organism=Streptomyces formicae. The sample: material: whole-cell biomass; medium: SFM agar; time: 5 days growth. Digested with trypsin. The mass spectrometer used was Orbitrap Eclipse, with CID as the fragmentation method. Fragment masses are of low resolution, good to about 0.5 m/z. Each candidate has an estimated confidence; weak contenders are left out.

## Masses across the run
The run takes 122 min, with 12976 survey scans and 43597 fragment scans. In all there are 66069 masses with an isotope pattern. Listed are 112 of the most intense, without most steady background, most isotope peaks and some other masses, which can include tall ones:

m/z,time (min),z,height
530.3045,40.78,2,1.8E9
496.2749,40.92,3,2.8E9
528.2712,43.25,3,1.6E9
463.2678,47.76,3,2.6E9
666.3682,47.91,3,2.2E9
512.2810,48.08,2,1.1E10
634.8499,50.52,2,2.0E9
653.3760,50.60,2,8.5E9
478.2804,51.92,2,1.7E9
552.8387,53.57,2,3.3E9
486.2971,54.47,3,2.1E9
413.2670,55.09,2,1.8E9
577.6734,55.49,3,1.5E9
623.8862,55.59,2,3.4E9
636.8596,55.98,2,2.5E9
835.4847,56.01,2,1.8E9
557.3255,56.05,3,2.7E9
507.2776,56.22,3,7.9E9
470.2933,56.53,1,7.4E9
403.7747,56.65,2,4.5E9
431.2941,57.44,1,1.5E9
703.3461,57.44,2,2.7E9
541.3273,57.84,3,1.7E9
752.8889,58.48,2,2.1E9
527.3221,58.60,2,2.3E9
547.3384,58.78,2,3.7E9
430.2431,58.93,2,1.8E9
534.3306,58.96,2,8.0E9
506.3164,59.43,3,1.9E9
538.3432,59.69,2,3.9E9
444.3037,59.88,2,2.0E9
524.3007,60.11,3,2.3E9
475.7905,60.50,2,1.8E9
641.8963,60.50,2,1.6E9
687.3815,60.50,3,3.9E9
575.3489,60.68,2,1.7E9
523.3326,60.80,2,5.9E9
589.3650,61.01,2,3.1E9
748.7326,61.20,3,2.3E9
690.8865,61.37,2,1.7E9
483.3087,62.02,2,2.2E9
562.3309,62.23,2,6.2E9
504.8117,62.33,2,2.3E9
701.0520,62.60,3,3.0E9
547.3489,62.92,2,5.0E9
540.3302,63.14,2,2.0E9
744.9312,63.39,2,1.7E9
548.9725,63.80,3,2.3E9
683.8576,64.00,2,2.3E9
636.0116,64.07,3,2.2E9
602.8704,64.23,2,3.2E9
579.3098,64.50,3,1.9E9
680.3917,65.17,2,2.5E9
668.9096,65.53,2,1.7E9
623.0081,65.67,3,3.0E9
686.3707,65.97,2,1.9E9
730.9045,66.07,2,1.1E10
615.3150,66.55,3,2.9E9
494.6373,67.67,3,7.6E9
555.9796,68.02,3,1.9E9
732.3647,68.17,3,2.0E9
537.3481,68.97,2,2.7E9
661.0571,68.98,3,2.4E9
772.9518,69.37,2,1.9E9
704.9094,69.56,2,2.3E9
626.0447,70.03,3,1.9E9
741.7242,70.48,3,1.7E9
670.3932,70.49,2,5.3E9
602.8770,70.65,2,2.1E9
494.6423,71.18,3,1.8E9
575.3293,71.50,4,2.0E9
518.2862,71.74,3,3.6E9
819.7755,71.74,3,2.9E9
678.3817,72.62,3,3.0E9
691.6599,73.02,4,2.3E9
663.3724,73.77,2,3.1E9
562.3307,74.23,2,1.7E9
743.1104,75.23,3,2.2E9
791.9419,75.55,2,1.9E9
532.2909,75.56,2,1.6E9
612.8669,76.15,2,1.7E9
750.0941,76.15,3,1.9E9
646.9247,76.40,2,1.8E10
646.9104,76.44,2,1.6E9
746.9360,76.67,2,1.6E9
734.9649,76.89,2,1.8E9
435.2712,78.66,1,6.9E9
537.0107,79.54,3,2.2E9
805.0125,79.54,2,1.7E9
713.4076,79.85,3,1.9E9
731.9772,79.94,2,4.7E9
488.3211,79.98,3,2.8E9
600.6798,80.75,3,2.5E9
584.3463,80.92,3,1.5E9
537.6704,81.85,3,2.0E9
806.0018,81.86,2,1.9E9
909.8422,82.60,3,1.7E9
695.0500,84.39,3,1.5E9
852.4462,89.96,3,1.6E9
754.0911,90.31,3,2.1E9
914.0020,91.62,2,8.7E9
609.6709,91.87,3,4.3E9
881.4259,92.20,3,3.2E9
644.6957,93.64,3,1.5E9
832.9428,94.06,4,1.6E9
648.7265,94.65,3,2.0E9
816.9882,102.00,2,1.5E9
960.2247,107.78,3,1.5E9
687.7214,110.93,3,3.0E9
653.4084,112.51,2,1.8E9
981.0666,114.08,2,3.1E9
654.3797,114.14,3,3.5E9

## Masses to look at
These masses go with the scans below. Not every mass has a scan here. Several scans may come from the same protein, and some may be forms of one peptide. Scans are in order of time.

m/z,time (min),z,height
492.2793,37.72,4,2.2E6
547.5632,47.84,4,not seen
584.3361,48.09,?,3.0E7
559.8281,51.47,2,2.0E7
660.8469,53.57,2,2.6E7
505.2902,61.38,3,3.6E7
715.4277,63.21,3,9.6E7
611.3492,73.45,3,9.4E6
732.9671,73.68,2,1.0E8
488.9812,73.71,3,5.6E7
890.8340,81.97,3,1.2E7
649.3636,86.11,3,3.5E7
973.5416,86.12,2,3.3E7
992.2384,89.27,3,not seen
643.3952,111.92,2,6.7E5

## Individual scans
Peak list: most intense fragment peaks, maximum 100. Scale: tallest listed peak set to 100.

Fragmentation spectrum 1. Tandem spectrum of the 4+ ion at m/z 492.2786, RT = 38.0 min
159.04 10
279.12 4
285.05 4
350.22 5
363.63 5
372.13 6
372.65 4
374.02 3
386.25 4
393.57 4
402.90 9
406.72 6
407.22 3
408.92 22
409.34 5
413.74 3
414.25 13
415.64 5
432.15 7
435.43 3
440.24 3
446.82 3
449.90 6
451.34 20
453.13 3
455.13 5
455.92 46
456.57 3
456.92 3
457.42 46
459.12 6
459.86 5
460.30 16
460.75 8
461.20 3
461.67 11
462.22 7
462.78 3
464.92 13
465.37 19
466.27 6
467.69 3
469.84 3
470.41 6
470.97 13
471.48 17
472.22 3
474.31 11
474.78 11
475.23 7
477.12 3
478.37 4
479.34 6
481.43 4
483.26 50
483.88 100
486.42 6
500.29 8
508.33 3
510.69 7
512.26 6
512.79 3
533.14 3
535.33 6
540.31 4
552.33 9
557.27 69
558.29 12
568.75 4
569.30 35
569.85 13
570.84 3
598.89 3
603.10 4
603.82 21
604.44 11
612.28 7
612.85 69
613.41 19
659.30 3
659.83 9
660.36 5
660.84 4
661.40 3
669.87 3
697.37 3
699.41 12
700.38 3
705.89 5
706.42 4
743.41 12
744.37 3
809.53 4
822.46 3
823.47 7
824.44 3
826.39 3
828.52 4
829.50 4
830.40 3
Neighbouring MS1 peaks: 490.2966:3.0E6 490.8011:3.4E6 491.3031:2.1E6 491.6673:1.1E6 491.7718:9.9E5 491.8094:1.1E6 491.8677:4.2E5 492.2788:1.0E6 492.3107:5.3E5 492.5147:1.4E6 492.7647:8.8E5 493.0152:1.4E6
Candidate peptides: no peptide assigned

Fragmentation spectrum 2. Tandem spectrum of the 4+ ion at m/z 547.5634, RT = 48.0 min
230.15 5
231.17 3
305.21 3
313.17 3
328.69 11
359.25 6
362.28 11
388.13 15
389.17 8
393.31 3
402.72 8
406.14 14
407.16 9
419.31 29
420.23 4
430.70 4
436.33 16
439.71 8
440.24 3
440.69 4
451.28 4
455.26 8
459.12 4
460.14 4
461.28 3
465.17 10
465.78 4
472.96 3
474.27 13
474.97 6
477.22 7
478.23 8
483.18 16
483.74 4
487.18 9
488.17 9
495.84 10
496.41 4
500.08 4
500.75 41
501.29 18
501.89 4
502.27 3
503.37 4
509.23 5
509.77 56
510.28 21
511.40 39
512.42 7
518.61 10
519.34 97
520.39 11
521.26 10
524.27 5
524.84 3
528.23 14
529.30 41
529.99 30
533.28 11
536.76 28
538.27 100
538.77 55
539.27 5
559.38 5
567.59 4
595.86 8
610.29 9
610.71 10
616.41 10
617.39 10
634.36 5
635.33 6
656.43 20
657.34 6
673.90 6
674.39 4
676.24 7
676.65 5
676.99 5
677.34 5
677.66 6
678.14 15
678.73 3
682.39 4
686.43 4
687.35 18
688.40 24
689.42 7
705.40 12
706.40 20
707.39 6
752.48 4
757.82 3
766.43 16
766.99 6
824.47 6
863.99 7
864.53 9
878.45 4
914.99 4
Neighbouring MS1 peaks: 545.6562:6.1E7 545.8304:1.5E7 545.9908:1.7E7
Candidate peptides:
* [+304.2071]-RPAPRPPEGTPAPAELAR 0.50
Protein: Uncharacterized protein (KY5_1761c, A0A291Q4Z7), if the peptide is right
Peak identities:
y3	359.25
y5	559.38
y6	656.43
y6 2+	328.69
y8	824.47
b7 2+	538.77
b12 2+	766.43
b12 3+	511.40
y6 isotope	657.34

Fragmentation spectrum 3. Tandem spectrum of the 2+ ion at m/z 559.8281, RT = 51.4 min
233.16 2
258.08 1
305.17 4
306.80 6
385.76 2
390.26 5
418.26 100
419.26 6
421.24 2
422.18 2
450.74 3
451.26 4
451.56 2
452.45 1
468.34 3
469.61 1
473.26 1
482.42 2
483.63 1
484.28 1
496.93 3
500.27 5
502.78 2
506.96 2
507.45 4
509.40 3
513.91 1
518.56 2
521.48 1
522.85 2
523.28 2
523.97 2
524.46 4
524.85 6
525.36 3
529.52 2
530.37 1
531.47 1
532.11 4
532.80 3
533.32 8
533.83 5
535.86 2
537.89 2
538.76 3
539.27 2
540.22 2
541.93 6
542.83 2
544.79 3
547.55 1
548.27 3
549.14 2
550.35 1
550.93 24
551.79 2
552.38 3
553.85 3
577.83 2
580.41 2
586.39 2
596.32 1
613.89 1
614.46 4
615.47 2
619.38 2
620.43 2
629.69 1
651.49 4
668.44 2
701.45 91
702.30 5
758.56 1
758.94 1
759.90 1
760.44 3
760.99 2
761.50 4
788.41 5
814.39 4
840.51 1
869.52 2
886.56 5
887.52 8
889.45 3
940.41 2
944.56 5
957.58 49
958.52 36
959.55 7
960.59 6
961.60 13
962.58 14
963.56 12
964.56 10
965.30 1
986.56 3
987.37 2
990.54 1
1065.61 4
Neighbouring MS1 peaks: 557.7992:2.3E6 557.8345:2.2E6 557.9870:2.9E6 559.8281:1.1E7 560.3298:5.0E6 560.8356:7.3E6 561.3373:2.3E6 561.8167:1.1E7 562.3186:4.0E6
Candidate peptides:
* [+304.2071]-LPADSVGR 0.45
Protein: Iminophenyl-pyruvate dimer synthase domain-containing protein (KY5_0650, A0A291Q2D9), if the peptide is right
Peak identities:
y4	418.26
y5	533.32
b5	788.41
b6	887.52
b7	944.56
a1	390.26
a5	760.44
y7 or b4	701.45
precursor-H2O 2+	550.93
y4 isotope	419.26

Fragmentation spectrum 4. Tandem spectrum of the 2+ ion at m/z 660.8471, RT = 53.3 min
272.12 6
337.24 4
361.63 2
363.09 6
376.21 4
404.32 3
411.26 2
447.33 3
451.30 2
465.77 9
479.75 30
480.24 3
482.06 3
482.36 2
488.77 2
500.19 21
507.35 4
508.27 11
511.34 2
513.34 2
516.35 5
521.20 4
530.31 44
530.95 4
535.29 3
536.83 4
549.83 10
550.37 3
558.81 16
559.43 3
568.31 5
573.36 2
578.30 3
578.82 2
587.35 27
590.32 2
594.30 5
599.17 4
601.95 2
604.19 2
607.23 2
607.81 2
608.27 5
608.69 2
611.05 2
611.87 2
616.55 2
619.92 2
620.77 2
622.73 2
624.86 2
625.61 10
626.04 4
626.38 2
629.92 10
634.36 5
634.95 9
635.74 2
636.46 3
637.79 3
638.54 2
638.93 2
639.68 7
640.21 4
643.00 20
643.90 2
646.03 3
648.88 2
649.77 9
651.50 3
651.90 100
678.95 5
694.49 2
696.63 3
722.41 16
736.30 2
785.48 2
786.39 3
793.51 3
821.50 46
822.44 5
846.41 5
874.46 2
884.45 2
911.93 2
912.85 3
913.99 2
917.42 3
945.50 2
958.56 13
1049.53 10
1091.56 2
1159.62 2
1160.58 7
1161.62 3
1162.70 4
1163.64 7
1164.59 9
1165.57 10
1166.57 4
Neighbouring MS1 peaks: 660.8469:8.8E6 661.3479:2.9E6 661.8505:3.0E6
Candidate peptides:
* [+304.2071]-AAFQVHTGGE 0.99
Protein: Uncharacterized protein (KY5_1761c, A0A291Q4Z7)
Peak identities:
y4	363.09
y5	500.19
y9	945.50
b1	376.21
b2	447.33
b3	594.30
b4	722.41
b5	821.50
b6	958.56
b6 2+	479.75
b7 2+	530.31
b8 2+	558.81
b9 2+	587.35
a5	793.51
precursor-H2O 2+	651.90
b5 isotope	822.44

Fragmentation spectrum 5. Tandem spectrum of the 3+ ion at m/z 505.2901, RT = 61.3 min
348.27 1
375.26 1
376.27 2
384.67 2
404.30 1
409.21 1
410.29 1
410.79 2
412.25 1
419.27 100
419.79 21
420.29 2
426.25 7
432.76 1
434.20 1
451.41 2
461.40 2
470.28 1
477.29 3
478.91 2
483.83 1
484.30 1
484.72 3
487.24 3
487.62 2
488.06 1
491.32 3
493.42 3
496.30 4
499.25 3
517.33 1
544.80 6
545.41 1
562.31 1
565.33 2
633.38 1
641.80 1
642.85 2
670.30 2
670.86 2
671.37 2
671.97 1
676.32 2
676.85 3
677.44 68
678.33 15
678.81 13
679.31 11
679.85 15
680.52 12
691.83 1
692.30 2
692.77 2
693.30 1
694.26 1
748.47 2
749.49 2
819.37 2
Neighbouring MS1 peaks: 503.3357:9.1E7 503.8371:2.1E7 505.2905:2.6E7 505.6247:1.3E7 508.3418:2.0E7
Candidate peptides:
* [+304.2071]-WADAALRPGPR 0.99
Protein: Uncharacterized protein (KY5_1761c, A0A291Q4Z7)
Peak identities:
y4	426.25
y8 2+	419.27
b1	491.32
b3	677.44
b4	748.47
b7 2+	544.80
b3 isotope	678.33

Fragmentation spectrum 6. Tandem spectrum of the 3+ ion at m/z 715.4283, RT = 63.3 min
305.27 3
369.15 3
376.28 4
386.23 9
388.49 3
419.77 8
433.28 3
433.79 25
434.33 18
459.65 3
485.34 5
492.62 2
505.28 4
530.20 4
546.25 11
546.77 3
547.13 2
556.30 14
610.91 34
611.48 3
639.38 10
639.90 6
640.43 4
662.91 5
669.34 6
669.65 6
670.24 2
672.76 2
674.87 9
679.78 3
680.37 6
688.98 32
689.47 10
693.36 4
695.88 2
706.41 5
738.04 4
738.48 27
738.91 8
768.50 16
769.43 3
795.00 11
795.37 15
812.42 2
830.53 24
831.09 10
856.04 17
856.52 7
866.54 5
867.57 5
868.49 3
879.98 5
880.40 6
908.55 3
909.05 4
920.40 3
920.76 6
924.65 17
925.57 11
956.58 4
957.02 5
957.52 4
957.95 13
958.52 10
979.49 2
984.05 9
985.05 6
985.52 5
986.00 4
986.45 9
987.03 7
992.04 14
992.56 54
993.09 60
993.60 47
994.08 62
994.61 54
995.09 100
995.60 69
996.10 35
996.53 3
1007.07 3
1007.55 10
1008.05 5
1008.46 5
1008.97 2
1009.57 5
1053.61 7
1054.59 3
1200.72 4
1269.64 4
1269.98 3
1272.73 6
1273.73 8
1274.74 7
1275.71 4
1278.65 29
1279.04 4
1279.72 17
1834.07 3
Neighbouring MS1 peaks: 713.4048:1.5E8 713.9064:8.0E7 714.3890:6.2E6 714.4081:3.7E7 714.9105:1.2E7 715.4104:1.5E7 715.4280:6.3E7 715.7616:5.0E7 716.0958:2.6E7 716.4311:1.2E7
Candidate peptides:
* [+304.2071]-EK[+304.2071]PQEGVVLAVGPGR 0.99
Protein: Co-chaperonin GroES (groES, A0A291QE72)
Peak identities:
y4	386.23
y5	485.34
y6	556.30
y7	669.34
y8	768.50
y10	924.65
y11	1053.61
y13	1278.65
y14 2+	856.04
b2	866.54
b2 2+	433.79
b4 2+	546.25
b5 2+	610.91
b6 2+	639.38
b7 2+	688.98
b8 2+	738.48
b9 2+	795.37
b10 2+	830.53
b11 2+	879.98
b12 2+	908.55
b13 2+	957.02
b14 2+	985.52
y4-NH3	369.15
b1 or y9 2+	434.33
y8 isotope	769.43
y10 isotope	925.57
y11 isotope	1054.59

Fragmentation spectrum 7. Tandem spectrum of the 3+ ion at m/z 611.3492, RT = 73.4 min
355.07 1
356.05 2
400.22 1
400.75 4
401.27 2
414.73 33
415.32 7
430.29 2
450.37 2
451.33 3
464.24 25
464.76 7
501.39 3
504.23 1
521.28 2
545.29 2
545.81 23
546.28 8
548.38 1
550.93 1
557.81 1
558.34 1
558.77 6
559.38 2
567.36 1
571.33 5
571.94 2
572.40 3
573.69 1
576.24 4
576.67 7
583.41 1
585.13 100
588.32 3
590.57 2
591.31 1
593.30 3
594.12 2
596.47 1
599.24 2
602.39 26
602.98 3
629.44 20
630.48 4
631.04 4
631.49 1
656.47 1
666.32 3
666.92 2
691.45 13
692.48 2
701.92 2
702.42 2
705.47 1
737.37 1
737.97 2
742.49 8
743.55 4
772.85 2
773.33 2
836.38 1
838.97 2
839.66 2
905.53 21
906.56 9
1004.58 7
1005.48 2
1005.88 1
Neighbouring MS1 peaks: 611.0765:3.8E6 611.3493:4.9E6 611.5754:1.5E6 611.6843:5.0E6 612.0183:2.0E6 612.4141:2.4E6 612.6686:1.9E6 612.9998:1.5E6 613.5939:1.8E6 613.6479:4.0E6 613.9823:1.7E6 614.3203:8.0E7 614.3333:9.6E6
Candidate peptides:
* [+304.2071]-SEVAHVYLGAAAALR 0.99
Protein: chorismate mutase (KY5_1659c, A0A291Q5B9)
Peak identities:
y4	430.29
y5	501.39
y7	629.44
y8	742.49
y9	905.53
y10	1004.58
y11 2+	571.33
b2	521.28
b4	691.45
b5 2+	414.73
b6 2+	464.24
b7 2+	545.81
b9 2+	631.04
b10 2+	666.32
b8 2+ or b3-H2O	602.39
y7 isotope	630.48
b4 isotope	692.48
y8 isotope	743.55
y9 isotope	906.56
y10 isotope	1005.48

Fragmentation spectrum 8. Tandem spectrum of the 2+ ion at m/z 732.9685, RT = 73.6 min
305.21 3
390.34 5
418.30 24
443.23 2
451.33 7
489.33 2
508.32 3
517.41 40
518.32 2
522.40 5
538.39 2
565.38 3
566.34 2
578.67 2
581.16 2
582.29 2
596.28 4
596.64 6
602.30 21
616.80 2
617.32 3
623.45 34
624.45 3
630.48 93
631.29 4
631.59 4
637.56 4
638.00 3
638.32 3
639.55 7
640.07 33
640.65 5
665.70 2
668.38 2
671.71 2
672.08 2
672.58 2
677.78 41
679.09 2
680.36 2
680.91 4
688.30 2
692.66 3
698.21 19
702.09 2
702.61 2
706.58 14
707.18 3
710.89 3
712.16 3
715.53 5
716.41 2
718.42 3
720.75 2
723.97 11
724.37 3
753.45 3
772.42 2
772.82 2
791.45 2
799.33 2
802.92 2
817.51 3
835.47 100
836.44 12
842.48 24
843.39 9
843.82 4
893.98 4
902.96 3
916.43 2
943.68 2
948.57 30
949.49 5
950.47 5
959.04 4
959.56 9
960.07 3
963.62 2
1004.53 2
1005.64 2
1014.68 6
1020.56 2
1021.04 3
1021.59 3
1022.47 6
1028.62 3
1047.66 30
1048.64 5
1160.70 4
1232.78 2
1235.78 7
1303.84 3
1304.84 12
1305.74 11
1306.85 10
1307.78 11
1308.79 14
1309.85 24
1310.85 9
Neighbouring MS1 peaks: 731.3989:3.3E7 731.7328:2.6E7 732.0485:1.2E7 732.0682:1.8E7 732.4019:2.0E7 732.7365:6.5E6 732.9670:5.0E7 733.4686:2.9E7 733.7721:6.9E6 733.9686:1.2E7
Candidate peptides:
* [+304.2071]-LVIPDTAK[+304.2071] 0.99
Protein: Co-chaperonin GroES (groES, A0A291QE72)
Peak identities:
y1	451.33
y2	522.40
y3	623.45
y5	835.47
y6	948.57
y7	1047.66
b1	418.30
b2	517.41
b3	630.48
b5	842.48
b6	943.68
b7	1014.68
y5-H2O	817.51
a1	390.34
a2	489.33
precursor-H2O 2+	723.97
b2 isotope	518.32
y3 isotope	624.45
b3 isotope	631.29
y5 isotope	836.44
b5 isotope	843.39
y6 isotope	949.49
y7 isotope	1048.64

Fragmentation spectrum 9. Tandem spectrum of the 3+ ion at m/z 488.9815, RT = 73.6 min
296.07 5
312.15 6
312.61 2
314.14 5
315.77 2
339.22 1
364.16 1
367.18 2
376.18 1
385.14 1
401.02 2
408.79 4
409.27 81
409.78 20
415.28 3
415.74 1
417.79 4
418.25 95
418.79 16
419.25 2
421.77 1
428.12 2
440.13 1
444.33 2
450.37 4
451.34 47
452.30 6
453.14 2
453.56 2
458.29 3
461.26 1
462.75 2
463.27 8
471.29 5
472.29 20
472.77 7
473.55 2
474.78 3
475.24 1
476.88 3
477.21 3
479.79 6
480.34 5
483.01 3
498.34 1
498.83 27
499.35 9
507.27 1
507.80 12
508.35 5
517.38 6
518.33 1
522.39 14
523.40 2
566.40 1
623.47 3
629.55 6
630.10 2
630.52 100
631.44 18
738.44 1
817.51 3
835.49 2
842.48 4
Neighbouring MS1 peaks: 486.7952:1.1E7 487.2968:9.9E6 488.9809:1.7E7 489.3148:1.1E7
Same neutral mass as scan 8, in a different charge state and at about the same time. The peaks in common include scan 8's b2, b3, b5, y1, y2 and y3.
Candidate peptides:
* [+304.2071]-LVIPDTAK[+304.2071] 0.99
Protein: Co-chaperonin GroES (groES, A0A291QE72)
Peak identities:
y1	451.34
y2	522.39
y3	623.47
y6 2+	474.78
b2	517.38
b3	630.52
b5	842.48
b6 2+	472.29
b7 2+	507.80
y5-H2O	817.51
y5-H2O 2+	409.27
b7-H2O 2+	498.83
y5 2+ or b1	418.25
y1 isotope	452.30
b2 isotope	518.33
y2 isotope	523.40
b3 isotope	631.44

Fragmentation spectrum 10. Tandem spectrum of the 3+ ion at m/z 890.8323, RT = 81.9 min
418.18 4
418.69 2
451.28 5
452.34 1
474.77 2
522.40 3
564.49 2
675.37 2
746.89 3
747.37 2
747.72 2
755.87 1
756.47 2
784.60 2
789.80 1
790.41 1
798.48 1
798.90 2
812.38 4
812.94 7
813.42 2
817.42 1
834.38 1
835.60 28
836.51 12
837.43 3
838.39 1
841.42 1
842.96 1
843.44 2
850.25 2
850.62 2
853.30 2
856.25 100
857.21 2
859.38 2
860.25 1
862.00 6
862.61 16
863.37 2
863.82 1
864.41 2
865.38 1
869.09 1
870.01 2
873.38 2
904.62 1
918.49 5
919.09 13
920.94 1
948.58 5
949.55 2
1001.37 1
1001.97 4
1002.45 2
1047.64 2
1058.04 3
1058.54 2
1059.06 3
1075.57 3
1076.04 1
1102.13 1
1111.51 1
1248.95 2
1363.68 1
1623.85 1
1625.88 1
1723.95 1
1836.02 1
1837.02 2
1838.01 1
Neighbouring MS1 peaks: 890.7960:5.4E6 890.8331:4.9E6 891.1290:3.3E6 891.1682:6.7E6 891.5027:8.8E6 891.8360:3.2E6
Relative to scan 9, the neutral mass is about 1205.55 Da heavier. Recurring here: scan 9's y1 and y2. Moved by the same mass: that scan's b3 to 1836.02 (b18 here).
Candidate peptides:
* IVVQPLDAEQTTASGLVIPDTAK[+304.2071] 0.90
Protein: Co-chaperonin GroES (groES, A0A291QE72)
Peak identities:
y1	451.28
y2	522.40
y5	835.60
y5 2+	418.18
y6	948.58
b16	1623.85
b16 2+	812.38
b17 2+	862.00
b18	1836.02
y17-H2O 2+	1001.97
b15-H2O 2+	746.89
y1 isotope	452.34
y6 isotope	949.55

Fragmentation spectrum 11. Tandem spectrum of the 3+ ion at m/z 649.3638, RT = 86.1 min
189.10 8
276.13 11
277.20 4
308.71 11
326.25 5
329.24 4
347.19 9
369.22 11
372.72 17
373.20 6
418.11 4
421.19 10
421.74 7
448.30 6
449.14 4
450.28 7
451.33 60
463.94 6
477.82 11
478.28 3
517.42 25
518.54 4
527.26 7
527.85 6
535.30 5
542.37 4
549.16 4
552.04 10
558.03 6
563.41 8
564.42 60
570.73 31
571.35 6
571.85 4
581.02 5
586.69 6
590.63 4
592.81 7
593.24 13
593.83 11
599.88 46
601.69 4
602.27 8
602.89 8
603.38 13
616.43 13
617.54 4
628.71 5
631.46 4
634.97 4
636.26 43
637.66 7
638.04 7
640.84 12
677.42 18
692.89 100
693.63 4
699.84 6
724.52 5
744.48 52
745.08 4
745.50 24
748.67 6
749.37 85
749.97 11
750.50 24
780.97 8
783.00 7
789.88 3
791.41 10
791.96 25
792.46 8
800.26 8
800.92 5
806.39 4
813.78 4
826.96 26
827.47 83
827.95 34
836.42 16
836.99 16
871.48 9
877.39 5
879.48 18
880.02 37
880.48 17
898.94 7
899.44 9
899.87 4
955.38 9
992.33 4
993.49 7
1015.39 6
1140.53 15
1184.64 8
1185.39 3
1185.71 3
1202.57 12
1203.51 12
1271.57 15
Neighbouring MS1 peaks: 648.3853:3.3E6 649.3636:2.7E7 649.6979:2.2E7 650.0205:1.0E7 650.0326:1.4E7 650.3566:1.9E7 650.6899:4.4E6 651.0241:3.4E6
Candidate peptides:
* [+304.2071]-IVVQPLDAEQTTASGL 0.90
Protein: Co-chaperonin GroES (groES, A0A291QE72)
Peak identities:
y2	189.10
y3	276.13
y4	347.19
y5	448.30
y6	549.16
y7	677.42
y8	806.39
y9	877.39
y10	992.33
y12	1202.57
b2	517.42
b3	616.43
b4	744.48
b8	1140.53
b8 2+	570.73
b11 2+	749.97
b13 2+	836.42
b14 2+	879.48
y4-H2O	329.24
b12-H2O 2+	791.41
b13-H2O 2+	826.96
b2 isotope	518.54
b3 isotope	617.54

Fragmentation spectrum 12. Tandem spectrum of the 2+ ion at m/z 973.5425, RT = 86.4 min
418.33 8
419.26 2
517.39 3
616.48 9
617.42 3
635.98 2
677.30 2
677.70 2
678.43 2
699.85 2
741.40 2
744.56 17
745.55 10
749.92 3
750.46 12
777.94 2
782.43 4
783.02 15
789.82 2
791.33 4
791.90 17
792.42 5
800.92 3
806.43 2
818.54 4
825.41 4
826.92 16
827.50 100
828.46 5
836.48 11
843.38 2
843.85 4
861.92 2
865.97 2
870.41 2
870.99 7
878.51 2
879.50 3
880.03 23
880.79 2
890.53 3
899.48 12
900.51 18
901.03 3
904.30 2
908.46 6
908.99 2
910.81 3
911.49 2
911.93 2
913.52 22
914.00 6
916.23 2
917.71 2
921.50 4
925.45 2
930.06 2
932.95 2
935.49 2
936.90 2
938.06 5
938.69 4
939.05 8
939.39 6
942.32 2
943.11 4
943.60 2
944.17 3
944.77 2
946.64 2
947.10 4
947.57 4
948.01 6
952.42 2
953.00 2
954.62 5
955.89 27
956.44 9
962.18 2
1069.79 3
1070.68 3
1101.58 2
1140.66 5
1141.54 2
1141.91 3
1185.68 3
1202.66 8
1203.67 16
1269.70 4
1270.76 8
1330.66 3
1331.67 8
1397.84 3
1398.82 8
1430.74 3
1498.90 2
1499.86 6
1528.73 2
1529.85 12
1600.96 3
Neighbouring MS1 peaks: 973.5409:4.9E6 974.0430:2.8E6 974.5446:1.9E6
Same neutral mass as scan 11, at another charge and at about the same time. Recurring here: scan 11's b2, b3, b4, b8 and y12.
Candidate peptides:
* [+304.2071]-IVVQPLDAEQTTASGL 0.90
Protein: Co-chaperonin GroES (groES, A0A291QE72)
Peak identities:
y12	1202.66
y13	1330.66
b1	418.33
b2	517.39
b3	616.48
b4	744.56
b6	954.62
b7	1069.79
b8	1140.66
b9	1269.70
b10	1397.84
y12-NH3	1185.68
b1 isotope	419.26
b3 isotope	617.42
b4 isotope	745.55
b7 isotope	1070.68
b8 isotope	1141.54

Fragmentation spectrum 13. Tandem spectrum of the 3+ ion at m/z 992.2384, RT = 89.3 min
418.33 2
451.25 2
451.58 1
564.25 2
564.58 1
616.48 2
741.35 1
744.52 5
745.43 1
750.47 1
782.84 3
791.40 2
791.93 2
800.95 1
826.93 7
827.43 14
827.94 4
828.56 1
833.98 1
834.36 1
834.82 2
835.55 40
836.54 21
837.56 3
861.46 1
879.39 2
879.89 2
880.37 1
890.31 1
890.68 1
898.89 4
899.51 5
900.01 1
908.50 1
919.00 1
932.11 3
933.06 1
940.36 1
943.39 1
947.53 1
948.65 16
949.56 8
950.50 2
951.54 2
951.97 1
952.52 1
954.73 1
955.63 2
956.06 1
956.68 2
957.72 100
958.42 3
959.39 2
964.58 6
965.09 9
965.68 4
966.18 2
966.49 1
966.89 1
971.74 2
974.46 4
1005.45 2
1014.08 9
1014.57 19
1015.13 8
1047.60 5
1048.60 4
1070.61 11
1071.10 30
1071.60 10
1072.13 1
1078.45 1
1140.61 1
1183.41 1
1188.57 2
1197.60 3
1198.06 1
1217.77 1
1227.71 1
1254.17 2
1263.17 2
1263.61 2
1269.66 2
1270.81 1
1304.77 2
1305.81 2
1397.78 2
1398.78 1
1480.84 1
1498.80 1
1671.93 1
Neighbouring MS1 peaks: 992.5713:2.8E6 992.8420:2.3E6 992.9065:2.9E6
Compared with scan 10, the neutral mass is about 304.22 Da heavier. Shared peaks include scan 10's y5 and y6. Moved by the same mass, divided by the ion's charge: that scan's b16 2+ to 964.58, b17 2+ to 1014.57.
Candidate peptides:
* [+304.2071]-IVVQPLDAEQTTASGLVIPDTAK[+304.2071] 0.90
Protein: Co-chaperonin GroES (groES, A0A291QE72)
Peak identities:
y5	835.55
y6	948.65
y7	1047.60
b4	744.52
b10	1397.78
b14 2+	879.89
b16 2+	964.58
b17 2+	1014.57
b18 2+	1071.10
b13-H2O 2+	826.93
b15-H2O 2+	898.89
b16-H2O 2+	955.63
b4 isotope	745.43
y5 isotope	836.54
y6 isotope	949.56
y7 isotope	1048.60
b10 isotope	1398.78

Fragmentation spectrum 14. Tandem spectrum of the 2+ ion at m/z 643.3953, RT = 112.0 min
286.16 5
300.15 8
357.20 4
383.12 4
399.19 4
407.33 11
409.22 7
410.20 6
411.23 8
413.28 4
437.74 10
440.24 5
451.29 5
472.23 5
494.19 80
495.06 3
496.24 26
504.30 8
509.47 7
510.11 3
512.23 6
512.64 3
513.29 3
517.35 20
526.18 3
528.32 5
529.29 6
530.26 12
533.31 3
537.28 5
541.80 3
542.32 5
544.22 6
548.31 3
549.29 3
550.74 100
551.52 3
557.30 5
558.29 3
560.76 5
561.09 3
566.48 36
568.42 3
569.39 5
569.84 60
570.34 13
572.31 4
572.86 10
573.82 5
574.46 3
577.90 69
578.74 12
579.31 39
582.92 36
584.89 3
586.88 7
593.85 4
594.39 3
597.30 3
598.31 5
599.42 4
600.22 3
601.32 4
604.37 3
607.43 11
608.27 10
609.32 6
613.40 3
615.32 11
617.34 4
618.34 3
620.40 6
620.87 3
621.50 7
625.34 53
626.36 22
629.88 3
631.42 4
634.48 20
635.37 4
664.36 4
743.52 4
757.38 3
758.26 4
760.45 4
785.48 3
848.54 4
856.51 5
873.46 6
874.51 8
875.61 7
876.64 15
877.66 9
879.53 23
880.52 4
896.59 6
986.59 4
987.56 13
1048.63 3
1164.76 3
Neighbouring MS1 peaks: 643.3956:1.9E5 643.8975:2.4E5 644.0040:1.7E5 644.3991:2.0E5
Candidate peptides: no reliable match

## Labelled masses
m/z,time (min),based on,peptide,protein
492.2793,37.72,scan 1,unlabelled,-
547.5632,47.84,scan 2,[+304.2071]-RPAPRPPEGTPAPAELAR (uncertain),"Uncharacterized protein (A0A291Q4Z7), if the peptide is right"
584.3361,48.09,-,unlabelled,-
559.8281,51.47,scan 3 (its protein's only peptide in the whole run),[+304.2071]-LPADSVGR (only a guess),"Iminophenyl-pyruvate dimer synthase domain-containing protein (A0A291Q2D9), if the peptide is right (rests on one peptide)"
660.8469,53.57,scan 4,[+304.2071]-AAFQVHTGGE,Uncharacterized protein (A0A291Q4Z7)
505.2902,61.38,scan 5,[+304.2071]-WADAALRPGPR,Uncharacterized protein (A0A291Q4Z7)
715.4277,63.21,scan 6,[+304.2071]-EK[+304.2071]PQEGVVLAVGPGR,groES
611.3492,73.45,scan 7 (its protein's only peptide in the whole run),[+304.2071]-SEVAHVYLGAAAALR,chorismate mutase (A0A291Q5B9) (rests on one peptide)
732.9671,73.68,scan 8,[+304.2071]-LVIPDTAK[+304.2071],groES
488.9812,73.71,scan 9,[+304.2071]-LVIPDTAK[+304.2071],groES
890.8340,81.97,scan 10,IVVQPLDAEQTTASGLVIPDTAK[+304.2071],groES
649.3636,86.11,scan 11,[+304.2071]-IVVQPLDAEQTTASGL,groES
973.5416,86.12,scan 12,[+304.2071]-IVVQPLDAEQTTASGL,groES
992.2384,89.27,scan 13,[+304.2071]-IVVQPLDAEQTTASGLVIPDTAK[+304.2071],groES
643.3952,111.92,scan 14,unlabelled,-

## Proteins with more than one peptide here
- Scans 4 and 5: 2 peptides of Uncharacterized protein (KY5_1761c, A0A291Q4Z7). These scans cover residues 81-91 and 472-481 of its 481 residues. Scan 2 may belong here too.
- Scans 6, 8, 9, 10, 11, 12 and 13: 4 peptides of Co-chaperonin GroES (groES, A0A291QE72). These scans cover residues 17-54 of its 102 residues.